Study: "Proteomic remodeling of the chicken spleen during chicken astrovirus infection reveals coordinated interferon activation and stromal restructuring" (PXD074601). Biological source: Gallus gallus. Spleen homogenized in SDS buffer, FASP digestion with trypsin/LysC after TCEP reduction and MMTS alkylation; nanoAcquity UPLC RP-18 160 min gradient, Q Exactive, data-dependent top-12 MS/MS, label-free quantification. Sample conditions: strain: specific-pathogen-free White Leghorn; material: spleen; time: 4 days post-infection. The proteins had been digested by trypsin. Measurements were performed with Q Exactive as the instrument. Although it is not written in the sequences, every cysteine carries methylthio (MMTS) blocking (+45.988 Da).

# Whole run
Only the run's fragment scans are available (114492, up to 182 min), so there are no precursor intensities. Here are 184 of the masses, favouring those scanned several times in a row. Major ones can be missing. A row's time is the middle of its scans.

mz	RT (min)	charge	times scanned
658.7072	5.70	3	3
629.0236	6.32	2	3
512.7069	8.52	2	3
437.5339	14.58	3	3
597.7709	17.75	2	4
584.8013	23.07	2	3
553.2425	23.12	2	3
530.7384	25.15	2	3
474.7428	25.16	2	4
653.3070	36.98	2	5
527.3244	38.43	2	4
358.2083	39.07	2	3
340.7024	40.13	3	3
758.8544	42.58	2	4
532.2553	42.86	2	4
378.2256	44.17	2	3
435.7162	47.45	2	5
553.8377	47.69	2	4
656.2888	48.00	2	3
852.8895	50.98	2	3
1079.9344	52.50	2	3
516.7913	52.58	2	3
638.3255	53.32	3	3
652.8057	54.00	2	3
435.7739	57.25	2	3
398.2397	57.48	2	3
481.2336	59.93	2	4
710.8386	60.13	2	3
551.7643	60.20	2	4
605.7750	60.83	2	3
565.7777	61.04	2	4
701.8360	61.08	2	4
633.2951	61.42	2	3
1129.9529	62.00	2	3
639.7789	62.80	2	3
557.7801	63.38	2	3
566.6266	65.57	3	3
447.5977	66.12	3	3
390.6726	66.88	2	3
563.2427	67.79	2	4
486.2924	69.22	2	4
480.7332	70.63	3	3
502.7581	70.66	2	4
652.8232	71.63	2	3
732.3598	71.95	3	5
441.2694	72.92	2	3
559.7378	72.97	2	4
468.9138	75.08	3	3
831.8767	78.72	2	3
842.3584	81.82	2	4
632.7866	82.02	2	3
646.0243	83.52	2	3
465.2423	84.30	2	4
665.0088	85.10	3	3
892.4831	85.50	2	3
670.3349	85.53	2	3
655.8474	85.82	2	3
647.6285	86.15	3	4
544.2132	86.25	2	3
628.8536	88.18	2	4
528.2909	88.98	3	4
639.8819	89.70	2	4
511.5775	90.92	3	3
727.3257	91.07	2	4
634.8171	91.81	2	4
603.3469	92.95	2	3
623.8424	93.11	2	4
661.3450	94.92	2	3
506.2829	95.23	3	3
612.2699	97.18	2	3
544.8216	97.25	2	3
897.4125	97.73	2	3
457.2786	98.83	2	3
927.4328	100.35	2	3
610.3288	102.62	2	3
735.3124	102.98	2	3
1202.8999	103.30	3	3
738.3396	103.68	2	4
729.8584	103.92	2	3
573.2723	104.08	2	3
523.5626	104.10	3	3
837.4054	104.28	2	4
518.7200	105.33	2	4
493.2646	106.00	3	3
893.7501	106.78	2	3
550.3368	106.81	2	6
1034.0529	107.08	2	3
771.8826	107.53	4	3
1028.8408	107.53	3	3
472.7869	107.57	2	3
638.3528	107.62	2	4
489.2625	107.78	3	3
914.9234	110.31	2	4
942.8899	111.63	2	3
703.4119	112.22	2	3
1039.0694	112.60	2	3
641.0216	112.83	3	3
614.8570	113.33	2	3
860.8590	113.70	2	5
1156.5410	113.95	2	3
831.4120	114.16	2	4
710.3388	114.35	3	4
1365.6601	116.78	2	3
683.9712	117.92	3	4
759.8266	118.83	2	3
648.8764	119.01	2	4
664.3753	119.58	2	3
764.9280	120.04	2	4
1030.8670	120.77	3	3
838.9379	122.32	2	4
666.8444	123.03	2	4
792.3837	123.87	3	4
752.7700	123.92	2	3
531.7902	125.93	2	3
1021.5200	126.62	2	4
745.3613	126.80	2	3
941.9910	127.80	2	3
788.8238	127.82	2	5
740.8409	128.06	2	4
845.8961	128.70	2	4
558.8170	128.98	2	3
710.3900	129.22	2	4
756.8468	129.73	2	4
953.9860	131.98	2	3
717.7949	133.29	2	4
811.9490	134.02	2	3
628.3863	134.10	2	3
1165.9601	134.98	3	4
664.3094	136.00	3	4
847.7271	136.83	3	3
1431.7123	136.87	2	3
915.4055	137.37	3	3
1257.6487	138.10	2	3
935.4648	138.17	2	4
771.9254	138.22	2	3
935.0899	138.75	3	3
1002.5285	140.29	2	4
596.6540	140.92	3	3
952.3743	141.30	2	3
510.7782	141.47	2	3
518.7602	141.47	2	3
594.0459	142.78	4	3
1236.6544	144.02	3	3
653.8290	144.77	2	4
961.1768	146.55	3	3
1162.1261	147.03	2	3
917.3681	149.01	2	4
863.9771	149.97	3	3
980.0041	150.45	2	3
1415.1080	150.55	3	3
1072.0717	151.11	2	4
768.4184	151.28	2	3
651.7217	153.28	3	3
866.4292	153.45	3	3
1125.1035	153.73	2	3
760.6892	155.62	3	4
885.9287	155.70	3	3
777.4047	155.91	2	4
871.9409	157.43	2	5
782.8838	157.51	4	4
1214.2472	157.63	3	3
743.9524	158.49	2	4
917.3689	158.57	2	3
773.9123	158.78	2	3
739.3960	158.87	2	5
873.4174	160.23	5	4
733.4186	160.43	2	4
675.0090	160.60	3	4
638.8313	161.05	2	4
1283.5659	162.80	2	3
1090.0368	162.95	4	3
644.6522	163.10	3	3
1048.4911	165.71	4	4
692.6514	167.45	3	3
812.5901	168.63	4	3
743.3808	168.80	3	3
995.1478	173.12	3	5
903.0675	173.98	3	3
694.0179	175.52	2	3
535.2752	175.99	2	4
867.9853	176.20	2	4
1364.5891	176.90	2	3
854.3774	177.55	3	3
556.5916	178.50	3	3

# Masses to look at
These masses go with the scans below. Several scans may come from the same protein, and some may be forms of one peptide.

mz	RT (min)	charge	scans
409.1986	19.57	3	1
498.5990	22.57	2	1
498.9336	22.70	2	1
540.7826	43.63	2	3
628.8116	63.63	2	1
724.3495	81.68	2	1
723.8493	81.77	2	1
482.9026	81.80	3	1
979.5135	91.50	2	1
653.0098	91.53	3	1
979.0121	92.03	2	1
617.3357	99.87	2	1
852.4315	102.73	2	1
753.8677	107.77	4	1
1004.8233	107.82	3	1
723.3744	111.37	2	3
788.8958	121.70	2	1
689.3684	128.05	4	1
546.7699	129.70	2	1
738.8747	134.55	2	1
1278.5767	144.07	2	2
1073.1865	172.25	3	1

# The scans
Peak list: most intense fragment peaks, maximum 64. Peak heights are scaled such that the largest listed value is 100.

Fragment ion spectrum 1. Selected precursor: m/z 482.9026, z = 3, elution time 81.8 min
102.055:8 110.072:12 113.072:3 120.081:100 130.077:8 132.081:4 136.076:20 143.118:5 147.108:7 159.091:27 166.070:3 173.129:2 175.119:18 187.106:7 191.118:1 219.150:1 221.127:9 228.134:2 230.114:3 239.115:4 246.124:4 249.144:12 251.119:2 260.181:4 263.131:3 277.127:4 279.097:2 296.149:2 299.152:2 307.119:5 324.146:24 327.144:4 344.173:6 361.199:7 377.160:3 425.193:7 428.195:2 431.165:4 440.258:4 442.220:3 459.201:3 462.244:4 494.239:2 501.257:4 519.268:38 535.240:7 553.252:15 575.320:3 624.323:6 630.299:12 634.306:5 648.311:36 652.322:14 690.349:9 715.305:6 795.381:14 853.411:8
Fragment ions: y1 at 175.119; y2 at 361.199; y3 at 462.244; y4 at 519.268; y5 at 648.311; y6 at 795.381; b2 at 324.146; b3 at 425.193; b4 at 553.252; b4++ at 277.127; b5 at 652.322; y2-NH3 at 344.173; y4-H2O at 501.257; y5-H2O at 630.299; b4-H2O at 535.240; b5-H2O at 634.306; a2 at 296.149; a5 at 624.323; internal QV at 228.134; internal TQ at 230.114; internal HT at 239.115; immonium E at 102.055; immonium H at 110.072; immonium F at 120.081; immonium W at 159.091
Ranked matches:
1) WHTQVFEGTWR [very strong, 99%]
Protein: Calpain-1 catalytic subunit (P00789)

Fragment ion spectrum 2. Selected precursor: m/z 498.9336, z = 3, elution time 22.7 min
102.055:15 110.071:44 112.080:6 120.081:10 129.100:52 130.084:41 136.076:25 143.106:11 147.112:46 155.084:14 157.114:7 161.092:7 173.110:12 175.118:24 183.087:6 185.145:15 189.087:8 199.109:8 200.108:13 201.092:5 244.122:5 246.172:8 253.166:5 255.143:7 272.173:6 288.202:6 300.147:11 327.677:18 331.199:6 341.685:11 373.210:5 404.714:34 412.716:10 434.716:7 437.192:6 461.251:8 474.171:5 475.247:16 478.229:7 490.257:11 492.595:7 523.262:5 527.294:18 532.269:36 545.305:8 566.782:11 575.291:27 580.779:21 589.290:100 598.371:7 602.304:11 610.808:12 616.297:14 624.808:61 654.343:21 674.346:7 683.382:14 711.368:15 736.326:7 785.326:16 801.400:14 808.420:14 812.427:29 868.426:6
Fragment ions: y1 at 147.112; y5 at 545.305; y6++ at 341.685; y8 at 868.426; y8++ at 434.716; b5 at 527.294; b7 at 683.382; b8 at 812.427; b9++ at 475.247; b10++ at 532.269; b11++ at 589.290; b12++ at 624.808; b13++ at 674.346; y1-NH3 at 130.084; b2-NH3 at 253.166; b5-H2O++ at 255.143; b10-H2O++ at 523.262; b11-NH3++ at 580.779; b12-NH3++ at 616.297; p-H2O+++ at 492.595; internal HNNA at 437.192; immonium E at 102.055; immonium H at 110.071
Ranked matches:
1) LRAEGVGEHNNAVK at M+1 [very strong, 99%]
Protein: Calpain-1 catalytic subunit (P00789)

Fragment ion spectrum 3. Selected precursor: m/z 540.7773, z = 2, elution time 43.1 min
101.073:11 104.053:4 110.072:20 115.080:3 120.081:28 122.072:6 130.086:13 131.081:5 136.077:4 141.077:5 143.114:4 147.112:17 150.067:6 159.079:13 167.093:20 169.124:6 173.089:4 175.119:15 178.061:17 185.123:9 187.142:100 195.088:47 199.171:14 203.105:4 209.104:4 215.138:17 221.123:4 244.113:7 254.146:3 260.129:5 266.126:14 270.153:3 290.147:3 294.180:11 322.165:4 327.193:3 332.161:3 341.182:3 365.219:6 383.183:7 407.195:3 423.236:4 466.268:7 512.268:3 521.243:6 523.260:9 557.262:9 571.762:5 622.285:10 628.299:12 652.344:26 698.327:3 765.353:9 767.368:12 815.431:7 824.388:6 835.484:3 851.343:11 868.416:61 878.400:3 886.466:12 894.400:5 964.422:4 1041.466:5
Fragment ions: y1 at 147.112; y2 at 294.180; y3 at 365.219; y4 at 466.268; y7 at 815.431; y8 at 886.466; y9++ at 512.268; b2 at 195.088; b3 at 266.126; y1-NH3 at 130.086; b7-H2O at 698.327; a2 at 167.093; immonium H at 110.072; immonium F at 120.081; immonium Y at 136.077
Ranked matches:
1) GHAYSVTAFK [very strong, 99%]
Protein: Calpain-1 catalytic subunit (P00789)
Probably co-isolated: TGTITTFEHAHNMR/3 at m/z 539.26, with y1 at 175.119; y4 at 557.262; y5 at 628.299; y6 at 765.353; y7 at 894.400; y8 at 1041.466

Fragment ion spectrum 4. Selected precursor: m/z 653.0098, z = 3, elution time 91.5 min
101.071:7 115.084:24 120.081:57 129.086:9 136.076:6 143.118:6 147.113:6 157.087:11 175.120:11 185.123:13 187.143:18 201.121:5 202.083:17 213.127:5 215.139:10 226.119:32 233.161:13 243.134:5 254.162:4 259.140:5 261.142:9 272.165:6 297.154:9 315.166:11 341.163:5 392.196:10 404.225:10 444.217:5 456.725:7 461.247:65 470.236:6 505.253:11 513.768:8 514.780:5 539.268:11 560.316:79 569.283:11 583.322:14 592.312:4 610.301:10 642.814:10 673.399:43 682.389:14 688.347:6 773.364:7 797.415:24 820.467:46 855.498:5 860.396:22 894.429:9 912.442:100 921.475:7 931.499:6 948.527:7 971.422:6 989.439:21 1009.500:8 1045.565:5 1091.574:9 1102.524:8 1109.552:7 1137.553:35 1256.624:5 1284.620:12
Fragment ions: y1 at 175.120; y4 at 404.225; y5 at 461.247; y6 at 560.316; y7 at 673.399; y8 at 820.467; y9 at 948.527; b2 at 254.162; b4 at 470.236; b5 at 583.322; b6 at 682.389; b7 at 797.415; b8 at 912.442; b8++ at 456.725; b9 at 1009.500; b9++ at 505.253; b10 at 1137.553; b10++ at 569.283; b11 at 1284.620; b11++ at 642.814; y2-NH3 at 259.140; y5-NH3 at 444.217; y9-NH3 at 931.499; y10-NH3++ at 514.780; b8-H2O at 894.429; a10 at 1109.552; a11 at 1256.624; internal EL-CO at 215.139; internal PQ at 226.119; internal EL at 243.134; immonium Q at 101.071; immonium F at 120.081
Ranked matches:
1) RPSELVDDPQFIVGGATR [very strong, 99%]
Protein: Calpain-1 catalytic subunit (P00789)
Probably co-isolated: NSLESYAFNMK/2 at m/z 652.30, with y1 at 147.113; b2 at 202.083; b3 at 315.166; y3 at 392.196; y4 at 539.268; y5 at 610.301; y6 at 773.364; y7 at 860.396; y8 at 989.439; y9 at 1102.524

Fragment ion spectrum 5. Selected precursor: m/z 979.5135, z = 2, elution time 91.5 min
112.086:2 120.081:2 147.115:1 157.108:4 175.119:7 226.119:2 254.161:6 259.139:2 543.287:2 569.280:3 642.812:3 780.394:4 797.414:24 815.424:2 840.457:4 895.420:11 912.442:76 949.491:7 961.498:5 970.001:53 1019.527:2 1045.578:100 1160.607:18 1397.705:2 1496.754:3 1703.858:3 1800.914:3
Fragment ions: y1 at 175.119; y10 at 1045.578; y11 at 1160.607; y16 at 1703.858; y17 at 1800.914; b2 at 254.161; b7 at 797.414; b8 at 912.442; b10++ at 569.280; b11++ at 642.812; b12 at 1397.705; y1-H2O at 157.108; y2-NH3 at 259.139; y6-NH3 at 543.287; b7-NH3 at 780.394; b8-NH3 at 895.420; p-H2O++ at 970.001; internal PQ at 226.119; immonium R-NH3 at 112.086; immonium F at 120.081
Ranked matches:
1) RPSELVDDPQFIVGGATR at M+1 [very strong, 99%]
Protein: Calpain-1 catalytic subunit (P00789)

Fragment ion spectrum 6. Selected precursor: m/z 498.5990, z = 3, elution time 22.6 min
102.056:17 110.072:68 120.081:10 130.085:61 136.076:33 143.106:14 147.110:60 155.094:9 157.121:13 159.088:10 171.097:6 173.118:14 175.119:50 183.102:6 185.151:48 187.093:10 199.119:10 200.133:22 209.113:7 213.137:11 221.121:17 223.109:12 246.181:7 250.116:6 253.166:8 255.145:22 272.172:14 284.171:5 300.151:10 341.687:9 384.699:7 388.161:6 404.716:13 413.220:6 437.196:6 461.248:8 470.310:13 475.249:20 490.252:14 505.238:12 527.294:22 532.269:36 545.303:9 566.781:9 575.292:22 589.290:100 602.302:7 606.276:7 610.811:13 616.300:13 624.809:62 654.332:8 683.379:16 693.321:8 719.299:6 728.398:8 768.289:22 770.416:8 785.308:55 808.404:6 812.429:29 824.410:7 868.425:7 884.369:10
Fragment ions: y2 at 246.181; y5 at 545.303; y6++ at 341.687; y8 at 868.425; b5 at 527.294; b7 at 683.379; b8 at 812.429; b9++ at 475.249; b10++ at 532.269; b11++ at 589.290; b12++ at 624.809; y1-NH3 at 130.085; b2-NH3 at 253.166; b5-H2O++ at 255.145; b12-NH3++ at 616.300; immonium E at 102.056; immonium H at 110.072
Ranked matches:
1) LRAEGVGEHNNAVK [very strong, 99%]
Protein: Calpain-1 catalytic subunit (P00789)

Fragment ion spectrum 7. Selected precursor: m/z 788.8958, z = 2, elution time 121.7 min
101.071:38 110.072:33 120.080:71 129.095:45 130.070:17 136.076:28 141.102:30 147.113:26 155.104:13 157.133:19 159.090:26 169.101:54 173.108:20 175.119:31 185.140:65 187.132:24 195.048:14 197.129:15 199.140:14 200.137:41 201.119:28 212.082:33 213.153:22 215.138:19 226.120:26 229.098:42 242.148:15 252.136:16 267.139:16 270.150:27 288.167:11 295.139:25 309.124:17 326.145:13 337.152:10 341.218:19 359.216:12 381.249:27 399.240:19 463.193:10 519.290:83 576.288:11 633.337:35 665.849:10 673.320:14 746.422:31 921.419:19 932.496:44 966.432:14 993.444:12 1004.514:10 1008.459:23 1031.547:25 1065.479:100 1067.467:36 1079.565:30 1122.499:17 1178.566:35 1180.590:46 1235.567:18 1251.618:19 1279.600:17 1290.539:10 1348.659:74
Fragment ions: y1 at 147.113; y4 at 519.290; y5 at 633.337; y6 at 746.422; y7 at 932.496; y8 at 1079.565; b3 at 326.145; y11-H2O++ at 665.849; immonium Q at 101.071; immonium F at 120.080; immonium W at 159.090
Ranked matches:
1) NNPATFWINPQFK [very strong, 99%]
Protein: Calpain-1 catalytic subunit (P00789)

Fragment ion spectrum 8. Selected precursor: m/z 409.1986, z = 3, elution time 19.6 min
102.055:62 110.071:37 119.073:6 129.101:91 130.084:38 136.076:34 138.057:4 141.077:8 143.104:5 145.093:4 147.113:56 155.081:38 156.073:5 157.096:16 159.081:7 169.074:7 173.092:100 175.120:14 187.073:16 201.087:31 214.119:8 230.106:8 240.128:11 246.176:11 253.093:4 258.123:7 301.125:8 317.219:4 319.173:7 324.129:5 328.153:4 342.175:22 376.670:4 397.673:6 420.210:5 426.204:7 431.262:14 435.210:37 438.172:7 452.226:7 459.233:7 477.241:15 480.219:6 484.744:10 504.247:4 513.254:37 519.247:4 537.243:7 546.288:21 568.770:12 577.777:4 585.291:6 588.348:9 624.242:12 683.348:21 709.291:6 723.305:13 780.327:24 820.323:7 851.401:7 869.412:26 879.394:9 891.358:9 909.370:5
Fragment ions: y1 at 147.113; y3 at 317.219; y4 at 431.262; y5 at 546.288; y6 at 683.348; y6++ at 342.175; y8 at 869.412; y8++ at 435.210; y9++ at 484.744; y10++ at 513.254; y11++ at 577.777; b2 at 201.087; b9 at 909.370; y1-H2O at 129.101; y1-NH3 at 130.084; y8-H2O at 851.401; y8-H2O++ at 426.204; y10-H2O++ at 504.247; y11-H2O++ at 568.770; b9-H2O at 891.358; a2 at 173.092; internal GV at 157.096; internal EG at 187.073; internal GVG at 214.119; internal HN(deam) at 253.093; internal GEH at 324.129; internal HN(deam)NA at 438.172; immonium E at 102.055; immonium H at 110.071
Ranked matches:
1) AEGVGEHN(deam)NAVK [strong, 95%]
Protein: Calpain-1 catalytic subunit (P00789)

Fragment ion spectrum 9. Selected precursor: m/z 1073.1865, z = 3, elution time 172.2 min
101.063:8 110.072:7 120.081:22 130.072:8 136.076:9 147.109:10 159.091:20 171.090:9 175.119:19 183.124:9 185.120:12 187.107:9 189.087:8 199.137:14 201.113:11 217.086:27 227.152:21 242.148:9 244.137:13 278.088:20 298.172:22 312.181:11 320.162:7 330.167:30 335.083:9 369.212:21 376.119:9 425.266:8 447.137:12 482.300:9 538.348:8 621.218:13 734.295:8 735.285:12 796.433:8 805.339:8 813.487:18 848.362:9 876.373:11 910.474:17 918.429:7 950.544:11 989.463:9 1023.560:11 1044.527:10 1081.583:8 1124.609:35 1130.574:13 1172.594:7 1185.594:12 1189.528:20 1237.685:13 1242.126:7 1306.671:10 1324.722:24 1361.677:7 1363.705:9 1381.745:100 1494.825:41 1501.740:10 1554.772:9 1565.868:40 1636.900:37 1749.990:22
Fragment ions: y1 at 175.119; y2 at 312.181; y3 at 425.266; y4 at 538.348; y6 at 796.433; y7 at 910.474; y8 at 1023.560; y9 at 1124.609; y10 at 1237.685; y11 at 1324.722; y12 at 1381.745; y13 at 1494.825; y14 at 1565.868; y15 at 1636.900; y16 at 1749.990; y21++ at 1185.594; b2 at 217.086; b3 at 330.167; b7 at 735.285; b8 at 848.362; y25-NH3++ at 1361.677; a2 at 189.087; internal CQG at 335.083; immonium H at 110.072; immonium W at 159.091
Ranked matches:
1) TDICQGALGDCWLLAAIGSLTLNEELLHR [very strong, 99%]
Protein: Calpain-1 catalytic subunit (P00789)

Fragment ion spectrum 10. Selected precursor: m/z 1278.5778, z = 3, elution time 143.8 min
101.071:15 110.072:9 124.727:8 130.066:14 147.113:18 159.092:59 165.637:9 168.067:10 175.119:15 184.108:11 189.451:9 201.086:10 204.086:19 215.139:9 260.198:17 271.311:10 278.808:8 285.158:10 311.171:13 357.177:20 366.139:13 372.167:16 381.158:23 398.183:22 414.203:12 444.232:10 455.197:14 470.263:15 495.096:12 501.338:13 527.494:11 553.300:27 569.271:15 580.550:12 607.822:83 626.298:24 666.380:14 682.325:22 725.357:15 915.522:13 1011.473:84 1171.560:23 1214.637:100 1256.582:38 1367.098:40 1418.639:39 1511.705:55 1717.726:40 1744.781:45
Fragment ions: y1 at 147.113; y2 at 260.198; y4 at 501.338; y7 at 915.522; y10 at 1214.637; y10++ at 607.822; b3 at 398.183; b4 at 455.197; b6 at 682.325; b3-NH3 at 381.158; a2 at 184.108; internal GQV at 285.158; internal QVE at 357.177; internal WGQ at 372.167; immonium Q at 101.071; immonium W at 159.092
Ranked matches:
1) NPWGQVEWTGAWSDGSSEWDNIDPSDREELQLK at M+2 [weak, 50%]
2) NPWGQVEWTGAWSDGSSEWDN(deam)IDPSDREELQLK at M+1 [weak, 40%]
A deamidated peptide is hard to tell from a heavier isotope of the unmodified one.
Protein: Calpain-1 catalytic subunit (P00789)

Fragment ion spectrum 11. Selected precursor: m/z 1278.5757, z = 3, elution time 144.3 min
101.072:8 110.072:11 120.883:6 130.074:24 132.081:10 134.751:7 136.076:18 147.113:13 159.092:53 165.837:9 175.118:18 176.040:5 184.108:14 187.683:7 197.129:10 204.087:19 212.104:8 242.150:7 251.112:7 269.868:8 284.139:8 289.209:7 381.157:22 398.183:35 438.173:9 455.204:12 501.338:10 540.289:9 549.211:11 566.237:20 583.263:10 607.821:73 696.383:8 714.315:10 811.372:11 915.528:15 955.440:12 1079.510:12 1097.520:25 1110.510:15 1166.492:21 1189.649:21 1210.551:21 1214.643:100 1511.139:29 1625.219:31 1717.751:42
Fragment ions: y1 at 147.113; y4 at 501.338; y7 at 915.528; y10 at 1214.643; y10++ at 607.821; y21++ at 1210.551; y28++ at 1625.219; y30++ at 1717.751; b2 at 212.104; b3 at 398.183; b4 at 455.204; b5 at 583.263; b7 at 811.372; b3-NH3 at 381.157; b4-NH3 at 438.173; b5-NH3 at 566.237; a2 at 184.108; internal LQ at 242.150; internal PW at 284.139; immonium Q at 101.072; immonium W at 159.092
Ranked matches:
1) NPWGQVEWTGAWSDGSSEWDNIDPSDREELQLK at M+2 [strong, 90%]
Protein: Calpain-1 catalytic subunit (P00789)

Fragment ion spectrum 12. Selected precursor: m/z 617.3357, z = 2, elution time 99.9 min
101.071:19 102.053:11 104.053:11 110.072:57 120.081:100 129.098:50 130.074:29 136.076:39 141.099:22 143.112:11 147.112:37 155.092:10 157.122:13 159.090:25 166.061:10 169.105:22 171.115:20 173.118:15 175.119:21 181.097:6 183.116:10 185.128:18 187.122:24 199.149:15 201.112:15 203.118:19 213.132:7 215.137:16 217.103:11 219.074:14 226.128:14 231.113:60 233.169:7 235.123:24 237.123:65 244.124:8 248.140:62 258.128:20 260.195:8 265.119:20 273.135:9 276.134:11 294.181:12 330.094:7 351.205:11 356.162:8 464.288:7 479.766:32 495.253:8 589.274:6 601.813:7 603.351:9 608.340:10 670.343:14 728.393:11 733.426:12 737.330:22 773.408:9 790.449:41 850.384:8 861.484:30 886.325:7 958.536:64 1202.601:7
Fragment ions: y1 at 147.112; y2 at 294.181; y3 at 351.205; y4 at 464.288; y7 at 733.426; y8 at 790.449; y9 at 861.484; y10 at 958.536; y10++ at 479.766; b2 at 276.134; y8-NH3 at 773.408; b2-H2O at 258.128; b3-NH3 at 356.162; a1 at 101.071; a2 at 248.140; p-H2O++ at 608.340; internal PAGPTA at 495.253; immonium F at 120.081
Ranked matches:
1) QFPAGPTALGFK [very strong, 99%]
Protein: Calpain-1 catalytic subunit (P00789)

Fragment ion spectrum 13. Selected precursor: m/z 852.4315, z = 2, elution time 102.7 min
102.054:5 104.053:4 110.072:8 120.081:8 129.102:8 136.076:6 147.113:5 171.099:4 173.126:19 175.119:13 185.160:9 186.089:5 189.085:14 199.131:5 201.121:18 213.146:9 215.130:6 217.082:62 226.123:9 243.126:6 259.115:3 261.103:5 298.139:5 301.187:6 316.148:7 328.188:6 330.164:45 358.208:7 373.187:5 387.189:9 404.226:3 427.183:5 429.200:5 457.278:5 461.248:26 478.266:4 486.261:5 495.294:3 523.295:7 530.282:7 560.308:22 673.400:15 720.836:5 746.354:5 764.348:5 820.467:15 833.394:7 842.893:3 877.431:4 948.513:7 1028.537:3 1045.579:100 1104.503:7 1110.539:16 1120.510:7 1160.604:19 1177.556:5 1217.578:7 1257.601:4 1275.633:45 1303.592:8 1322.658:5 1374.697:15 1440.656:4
Compared with scan 4, this peptide measures about 253.16 Da lighter. The peaks in common include that scan's y1, y4, y5, y6, y7 and y8. Shifted by that mass: that scan's b4 to 217.082 (b2 here), b5 to 330.164 (b3 here).
Fragment ions: y1 at 175.119; y4 at 404.226; y5 at 461.248; y6 at 560.308; y7 at 673.400; y8 at 820.467; y10 at 1045.579; y10++ at 523.295; y11 at 1160.604; y12 at 1275.633; y13 at 1374.697; b2 at 217.082; b3 at 330.164; a2 at 189.085; internal GGA at 186.089; internal LVD at 328.188; internal PQF at 373.187; internal VDDP at 427.183; immonium E at 102.054; immonium F at 120.081
Ranked matches:
1) SELVDDPQFIVGGATR [very strong, 99%]
Protein: Calpain-1 catalytic subunit (P00789)

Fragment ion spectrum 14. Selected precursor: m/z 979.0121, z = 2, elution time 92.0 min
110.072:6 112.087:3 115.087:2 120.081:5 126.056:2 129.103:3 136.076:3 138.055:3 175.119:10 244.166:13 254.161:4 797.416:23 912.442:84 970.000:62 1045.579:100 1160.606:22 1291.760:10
Same neutral mass as scan 4, at another charge. Recurring here: scan 4's b2, b7, b8 and y1.
Fragment ions: y1 at 175.119; y10 at 1045.579; y11 at 1160.606; b2 at 254.161; b7 at 797.416; b8 at 912.442; p-H2O++ at 970.000; immonium R-NH3 at 112.087; immonium F at 120.081
Ranked matches:
1) RPSELVDDPQFIVGGATR [weak, 60%]
2) something else [weak, 40%]
Protein: Calpain-1 catalytic subunit (P00789), if the peptide is right

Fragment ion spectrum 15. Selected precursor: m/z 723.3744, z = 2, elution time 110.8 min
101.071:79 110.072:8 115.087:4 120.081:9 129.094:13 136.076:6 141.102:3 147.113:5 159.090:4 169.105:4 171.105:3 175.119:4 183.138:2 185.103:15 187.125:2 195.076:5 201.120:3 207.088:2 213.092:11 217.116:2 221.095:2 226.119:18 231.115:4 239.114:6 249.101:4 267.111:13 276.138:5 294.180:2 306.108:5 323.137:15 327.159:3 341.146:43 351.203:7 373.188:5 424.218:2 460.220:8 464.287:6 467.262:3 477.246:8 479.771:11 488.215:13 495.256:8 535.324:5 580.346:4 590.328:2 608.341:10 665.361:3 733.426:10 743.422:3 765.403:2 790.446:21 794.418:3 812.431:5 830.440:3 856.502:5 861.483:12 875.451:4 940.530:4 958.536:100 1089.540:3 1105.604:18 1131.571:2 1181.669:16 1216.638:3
Relative to scan 12, the neutral mass is about 212.08 Da heavier. Recurring here: scan 12's y2, y3, y4, y7, y8, y9, y10 and y10++. Moved by the same mass: scan 12's b2 to 488.215 (b4 here).
Fragment ions: y1 at 147.113; y2 at 294.180; y3 at 351.203; y4 at 464.287; y5 at 535.324; y7 at 733.426; y8 at 790.446; y9 at 861.483; y10 at 958.536; y10++ at 479.771; y11 at 1105.604; b3 at 341.146; b4 at 488.215; y10-H2O at 940.530; y12-NH3 at 1216.638; b2-H2O at 195.076; b3-H2O at 323.137; a4 at 460.220; internal PQ at 226.119; internal PQF at 373.188; internal PAGPT at 424.218; internal PAGPTA at 495.256; immonium Q at 101.071; immonium F at 120.081
Ranked matches:
1) DPQFPAGPTALGFK [very strong, 99%]
Protein: Calpain-1 catalytic subunit (P00789)

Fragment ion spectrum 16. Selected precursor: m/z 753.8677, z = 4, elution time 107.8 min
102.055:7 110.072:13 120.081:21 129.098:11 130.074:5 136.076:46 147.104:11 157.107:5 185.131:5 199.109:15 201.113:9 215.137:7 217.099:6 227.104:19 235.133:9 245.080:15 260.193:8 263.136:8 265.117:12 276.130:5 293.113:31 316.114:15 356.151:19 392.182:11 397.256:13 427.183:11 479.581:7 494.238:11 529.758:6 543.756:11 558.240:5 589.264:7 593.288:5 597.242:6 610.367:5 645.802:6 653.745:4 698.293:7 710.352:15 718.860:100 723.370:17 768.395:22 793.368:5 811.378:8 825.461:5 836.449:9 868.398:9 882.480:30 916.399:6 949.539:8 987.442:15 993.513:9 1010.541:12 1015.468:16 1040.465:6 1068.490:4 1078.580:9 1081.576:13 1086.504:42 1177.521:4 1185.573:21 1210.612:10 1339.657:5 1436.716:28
Fragment ions: y3 at 397.256; y5 at 610.367; y7 at 825.461; y8 at 882.480; y9 at 1010.541; y10 at 1081.576; y11 at 1210.612; y12 at 1339.657; y13 at 1436.716; y13++ at 718.860; y13+++ at 479.581; y14++ at 768.395; b6 at 597.242; b7 at 698.293; b8 at 811.378; b9 at 868.398; b10 at 1015.468; b11 at 1086.504; b11++ at 543.756; b12 at 1185.573; b12++ at 593.288; y9-NH3 at 993.513; y13-NH3++ at 710.352; b8-H2O at 793.368; b11-H2O at 1068.490; internal PE-CO at 199.109; internal PE at 227.104; internal YE-CO at 265.117; internal YE at 293.113; internal VYE at 392.182; internal PEEA at 427.183; immonium E at 102.055; immonium H at 110.072; immonium F at 120.081; immonium Y at 136.076
Ranked matches:
1) VGGDMHTIGFAVYEVPEEAQGSQNVHLK [very strong, 99%]
Protein: Calpain-1 catalytic subunit (P00789)

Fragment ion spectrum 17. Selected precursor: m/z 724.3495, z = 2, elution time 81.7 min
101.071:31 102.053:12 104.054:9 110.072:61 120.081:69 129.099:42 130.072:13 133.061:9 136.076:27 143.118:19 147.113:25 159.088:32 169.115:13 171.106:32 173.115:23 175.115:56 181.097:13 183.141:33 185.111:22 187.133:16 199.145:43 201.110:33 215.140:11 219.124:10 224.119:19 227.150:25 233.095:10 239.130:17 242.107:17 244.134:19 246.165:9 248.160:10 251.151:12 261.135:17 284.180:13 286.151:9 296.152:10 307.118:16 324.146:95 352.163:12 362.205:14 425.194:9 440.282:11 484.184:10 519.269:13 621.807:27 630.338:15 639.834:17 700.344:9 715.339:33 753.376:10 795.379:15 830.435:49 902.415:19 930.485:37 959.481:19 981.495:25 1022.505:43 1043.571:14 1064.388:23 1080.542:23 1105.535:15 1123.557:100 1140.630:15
Fragment ions: y4 at 519.269; y6 at 795.379; y8 at 1022.505; y9 at 1123.557; b2 at 324.146; b3 at 425.194; y9-H2O at 1105.535; y10-H2O++ at 621.807; a2 at 296.152; p-NH3++ at 715.339; immonium Q at 101.071; immonium H at 110.072; immonium F at 120.081
Ranked matches:
1) WHTQVFEGTWR at M+1 [moderate, 70%]
2) something else [very weak, 30%]
Protein: Calpain-1 catalytic subunit (P00789), if the peptide is right

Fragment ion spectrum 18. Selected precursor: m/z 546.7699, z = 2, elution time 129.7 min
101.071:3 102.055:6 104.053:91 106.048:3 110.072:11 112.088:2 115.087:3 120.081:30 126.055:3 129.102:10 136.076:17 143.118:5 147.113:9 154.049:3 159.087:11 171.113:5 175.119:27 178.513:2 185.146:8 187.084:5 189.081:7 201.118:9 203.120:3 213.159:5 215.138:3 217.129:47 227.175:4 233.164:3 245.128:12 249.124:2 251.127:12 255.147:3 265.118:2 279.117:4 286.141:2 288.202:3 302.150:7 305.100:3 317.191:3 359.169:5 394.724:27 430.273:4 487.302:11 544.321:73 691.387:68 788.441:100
Fragment ions: y1 at 175.119; y3 at 317.191; y4 at 430.273; y5 at 487.302; y6 at 544.321; y7 at 691.387; y8 at 788.441; y8++ at 394.724; b2 at 305.100; internal GI-CO at 143.118; internal GI at 171.113; internal PF at 245.128; internal PFG at 302.150; internal PFGG at 359.169; immonium M at 104.053; immonium R-NH3 at 112.088; immonium F at 120.081
Ranked matches:
1) (ac)-MMPFGGIAAR [very strong, 99%]
Protein: Calpain-1 catalytic subunit (P00789)

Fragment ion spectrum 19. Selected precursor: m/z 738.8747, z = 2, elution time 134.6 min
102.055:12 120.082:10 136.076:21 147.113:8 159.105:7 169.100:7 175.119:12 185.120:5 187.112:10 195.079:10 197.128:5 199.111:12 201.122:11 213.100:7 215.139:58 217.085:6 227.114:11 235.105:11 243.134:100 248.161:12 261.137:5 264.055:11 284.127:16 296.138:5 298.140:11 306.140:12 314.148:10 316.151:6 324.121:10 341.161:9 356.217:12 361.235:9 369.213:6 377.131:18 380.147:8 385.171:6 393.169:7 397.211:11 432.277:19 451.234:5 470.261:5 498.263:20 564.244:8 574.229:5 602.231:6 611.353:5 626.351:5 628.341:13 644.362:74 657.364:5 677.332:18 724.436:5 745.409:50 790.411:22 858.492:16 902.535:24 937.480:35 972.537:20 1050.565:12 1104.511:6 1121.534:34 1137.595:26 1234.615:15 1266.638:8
Fragment ions: y1 at 147.113; y2 at 248.161; y4 at 432.277; y6 at 644.362; y7 at 745.409; y8 at 858.492; y9 at 972.537; y10 at 1121.534; y11 at 1234.615; b2 at 243.134; b3 at 356.217; y6-H2O at 626.351; y10-NH3 at 1104.511; b5-NH3 at 602.231; a2 at 215.139; internal PDA at 284.127; internal ICN at 377.131; internal TPDA at 385.171; internal PDAL at 397.211; immonium E at 102.055
Ranked matches:
1) LEICNLTPDALTK [very strong, 99%]
Protein: Calpain-1 catalytic subunit (P00789)

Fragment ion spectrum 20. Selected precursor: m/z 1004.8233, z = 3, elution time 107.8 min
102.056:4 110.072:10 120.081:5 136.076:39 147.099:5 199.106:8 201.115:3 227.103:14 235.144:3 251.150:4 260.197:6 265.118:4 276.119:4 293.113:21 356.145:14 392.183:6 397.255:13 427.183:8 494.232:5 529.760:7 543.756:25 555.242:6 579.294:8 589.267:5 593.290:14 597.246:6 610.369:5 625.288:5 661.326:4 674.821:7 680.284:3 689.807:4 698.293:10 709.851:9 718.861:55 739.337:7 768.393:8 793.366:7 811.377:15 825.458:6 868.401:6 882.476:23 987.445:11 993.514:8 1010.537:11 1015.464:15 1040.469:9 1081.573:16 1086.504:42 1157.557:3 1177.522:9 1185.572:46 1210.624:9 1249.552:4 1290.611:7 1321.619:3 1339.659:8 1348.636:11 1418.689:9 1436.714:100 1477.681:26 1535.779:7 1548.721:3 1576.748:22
The same neutral mass as scan 16, in a different charge state and at about the same time. The peaks in common include that scan's y8, y9, y10, y11, y12, y13, y13++ and y14++.
Fragment ions: y2 at 260.197; y3 at 397.255; y5 at 610.369; y7 at 825.458; y8 at 882.476; y9 at 1010.537; y10 at 1081.573; y11 at 1210.624; y12 at 1339.659; y13 at 1436.714; y13++ at 718.861; y14 at 1535.779; y14++ at 768.393; b6 at 597.246; b7 at 698.293; b8 at 811.377; b9 at 868.401; b10 at 1015.464; b11 at 1086.504; b11++ at 543.756; b12 at 1185.572; b12++ at 593.290; b13 at 1348.636; b13++ at 674.821; b14 at 1477.681; b14++ at 739.337; b15 at 1576.748; y9-NH3 at 993.514; y12-H2O++ at 661.326; y13-H2O++ at 709.851; b7-H2O at 680.284; b8-H2O at 793.366; internal PE-CO at 199.106; internal PE at 227.103; internal HL at 251.150; internal YE-CO at 265.118; internal YE at 293.113; internal PEE at 356.145; internal VYE at 392.183; internal PEEA at 427.183; internal PEEAQ at 555.242; immonium E at 102.056; immonium H at 110.072; immonium F at 120.081; immonium Y at 136.076
Ranked matches:
1) VGGDMHTIGFAVYEVPEEAQGSQNVHLK [very strong, 99%]
Protein: Calpain-1 catalytic subunit (P00789)

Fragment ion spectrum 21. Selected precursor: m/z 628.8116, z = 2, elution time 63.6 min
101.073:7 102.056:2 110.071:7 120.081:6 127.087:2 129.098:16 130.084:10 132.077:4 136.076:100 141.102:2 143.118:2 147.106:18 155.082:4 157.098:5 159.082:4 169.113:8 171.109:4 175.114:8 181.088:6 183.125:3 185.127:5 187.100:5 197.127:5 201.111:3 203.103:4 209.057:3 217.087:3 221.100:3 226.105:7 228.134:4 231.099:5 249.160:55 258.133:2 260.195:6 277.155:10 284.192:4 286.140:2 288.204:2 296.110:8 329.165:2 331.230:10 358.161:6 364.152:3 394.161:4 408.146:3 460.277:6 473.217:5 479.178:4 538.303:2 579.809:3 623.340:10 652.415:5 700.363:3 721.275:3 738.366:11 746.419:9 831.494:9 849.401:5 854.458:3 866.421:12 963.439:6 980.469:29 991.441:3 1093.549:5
Fragment ions: y2 at 260.195; y3 at 331.230; y4 at 460.277; y5 at 623.340; y6 at 738.366; y7 at 866.421; y8 at 980.469; y9 at 1093.549; b2 at 277.155; y1-NH3 at 130.084; y7-NH3 at 849.401; y8-NH3 at 963.439; a2 at 249.160; internal AL at 185.127; internal LN at 228.134; internal YEA at 364.152; internal DYEA at 479.178; immonium E at 102.056; immonium Y at 136.076
Ranked matches:
1) YLNQDYEALK [very strong, 99%]
Protein: Calpain-1 catalytic subunit (P00789)

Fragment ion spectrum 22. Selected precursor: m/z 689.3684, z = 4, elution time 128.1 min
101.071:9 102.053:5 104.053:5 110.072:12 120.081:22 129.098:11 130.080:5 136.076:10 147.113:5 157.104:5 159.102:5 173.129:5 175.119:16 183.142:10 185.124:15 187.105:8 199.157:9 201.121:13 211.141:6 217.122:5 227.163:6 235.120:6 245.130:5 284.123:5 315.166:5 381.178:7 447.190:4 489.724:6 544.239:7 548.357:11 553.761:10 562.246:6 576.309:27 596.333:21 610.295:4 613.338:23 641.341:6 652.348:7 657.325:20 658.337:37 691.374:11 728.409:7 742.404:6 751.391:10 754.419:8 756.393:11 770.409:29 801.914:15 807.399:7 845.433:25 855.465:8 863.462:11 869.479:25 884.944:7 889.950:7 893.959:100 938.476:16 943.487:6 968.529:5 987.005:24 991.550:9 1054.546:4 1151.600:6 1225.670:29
Fragment ions: y1 at 175.119; y4 at 548.357; y7 at 863.462; y8 at 991.550; y10 at 1225.670; y10++ at 613.338; y12++ at 751.391; y13++ at 801.914; y14++ at 845.433; y15++ at 893.959; y16++ at 943.487; b2 at 211.141; b6 at 657.325; b7 at 770.409; b8 at 869.479; b9 at 968.529; y15-H2O++ at 884.944; internal PH at 235.120; internal PGE at 284.123; internal PPGE at 381.178; internal PGEY at 447.190; internal PPGEY at 544.239; internal PSTFE at 562.246; immonium E at 102.053; immonium H at 110.072; immonium F at 120.081; immonium Y at 136.076
Ranked matches:
1) LPPGEYIVVPSTFEPHKEADFILR [very strong, 99%]
Protein: Calpain-1 catalytic subunit (P00789)

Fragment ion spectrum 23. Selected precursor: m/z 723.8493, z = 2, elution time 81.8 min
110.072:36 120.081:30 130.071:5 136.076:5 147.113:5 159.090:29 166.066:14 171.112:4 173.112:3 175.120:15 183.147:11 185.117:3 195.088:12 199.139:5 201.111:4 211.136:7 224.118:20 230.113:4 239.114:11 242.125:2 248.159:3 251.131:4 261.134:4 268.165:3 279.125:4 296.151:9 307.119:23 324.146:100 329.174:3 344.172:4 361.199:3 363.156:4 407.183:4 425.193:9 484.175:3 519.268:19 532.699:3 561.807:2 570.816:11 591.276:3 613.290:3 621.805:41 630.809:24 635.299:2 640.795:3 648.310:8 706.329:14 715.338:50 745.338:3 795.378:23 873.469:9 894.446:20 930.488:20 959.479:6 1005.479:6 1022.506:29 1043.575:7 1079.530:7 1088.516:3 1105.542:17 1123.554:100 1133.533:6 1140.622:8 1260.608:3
Same neutral mass as scan 1, at another charge and at about the same time. Recurring here: scan 1's b2, b3, y1, y2, y4, y5 and y6.
Fragment ions: y1 at 175.120; y2 at 361.199; y4 at 519.268; y5 at 648.310; y6 at 795.378; y7 at 894.446; y8 at 1022.506; y9 at 1123.554; y10 at 1260.608; y10++ at 630.809; b2 at 324.146; b3 at 425.193; y2-NH3 at 344.172; y8-NH3 at 1005.479; y9-H2O at 1105.542; y10-H2O++ at 621.805; b3-H2O at 407.183; b5-NH3 at 635.299; a2 at 296.151; p-NH3++ at 715.338; internal TQ at 230.113; internal HT at 239.114; immonium H at 110.072; immonium F at 120.081; immonium W at 159.090
Ranked matches:
1) WHTQVFEGTWR [very strong, 99%]
Protein: Calpain-1 catalytic subunit (P00789)
Probably co-isolated: TGFPLGPTVQAETK/2 at m/z 723.38, with y1 at 147.113; y2 at 248.159; y8 at 873.469; y9 at 930.488; y10 at 1043.575; y11 at 1140.622

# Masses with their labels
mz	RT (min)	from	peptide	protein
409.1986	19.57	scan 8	AEGVGEHN(deam)NAVK	Calpain-1 catalytic subunit (P00789)
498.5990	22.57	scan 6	LRAEGVGEHNNAVK	Calpain-1 catalytic subunit (P00789)
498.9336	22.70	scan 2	LRAEGVGEHNNAVK at M+1	Calpain-1 catalytic subunit (P00789)
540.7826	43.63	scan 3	GHAYSVTAFK	Calpain-1 catalytic subunit (P00789)
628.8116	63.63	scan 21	YLNQDYEALK	Calpain-1 catalytic subunit (P00789)
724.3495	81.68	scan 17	WHTQVFEGTWR at M+1 (uncertain)	Calpain-1 catalytic subunit (P00789), if the peptide is right
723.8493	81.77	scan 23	WHTQVFEGTWR	Calpain-1 catalytic subunit (P00789)
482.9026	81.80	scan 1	WHTQVFEGTWR	Calpain-1 catalytic subunit (P00789)
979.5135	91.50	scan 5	RPSELVDDPQFIVGGATR at M+1	Calpain-1 catalytic subunit (P00789)
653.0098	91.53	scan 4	RPSELVDDPQFIVGGATR	Calpain-1 catalytic subunit (P00789)
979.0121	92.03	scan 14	RPSELVDDPQFIVGGATR (uncertain)	Calpain-1 catalytic subunit (P00789), if the peptide is right
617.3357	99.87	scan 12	QFPAGPTALGFK	Calpain-1 catalytic subunit (P00789)
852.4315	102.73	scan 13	SELVDDPQFIVGGATR	Calpain-1 catalytic subunit (P00789)
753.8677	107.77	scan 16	VGGDMHTIGFAVYEVPEEAQGSQNVHLK	Calpain-1 catalytic subunit (P00789)
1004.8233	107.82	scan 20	VGGDMHTIGFAVYEVPEEAQGSQNVHLK	Calpain-1 catalytic subunit (P00789)
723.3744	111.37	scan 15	DPQFPAGPTALGFK	Calpain-1 catalytic subunit (P00789)
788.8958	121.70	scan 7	NNPATFWINPQFK	Calpain-1 catalytic subunit (P00789)
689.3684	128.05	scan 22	LPPGEYIVVPSTFEPHKEADFILR	Calpain-1 catalytic subunit (P00789)
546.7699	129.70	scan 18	(ac)-MMPFGGIAAR	Calpain-1 catalytic subunit (P00789)
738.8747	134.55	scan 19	LEICNLTPDALTK	Calpain-1 catalytic subunit (P00789)
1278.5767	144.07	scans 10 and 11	NPWGQVEWTGAWSDGSSEWDNIDPSDREELQLK at M+2	Calpain-1 catalytic subunit (P00789)
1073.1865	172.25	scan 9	TDICQGALGDCWLLAAIGSLTLNEELLHR	Calpain-1 catalytic subunit (P00789)

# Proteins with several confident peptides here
- Scans 1, 2, 3, 4, 5, 6, 7, 8, 9, 10, 11, 12, 13, 15, 16, 18, 19, 20, 21, 22 and 23: 16 peptides of Calpain-1 catalytic subunit (P00789). These scans cover residues 1-10, 16-39, 51-64, 80-126, 264-273, 289-321, 341-353, 359-369, 379-391, 425-452 and 480-503 of its 705 residues. Scans 14 and 17 may belong here too.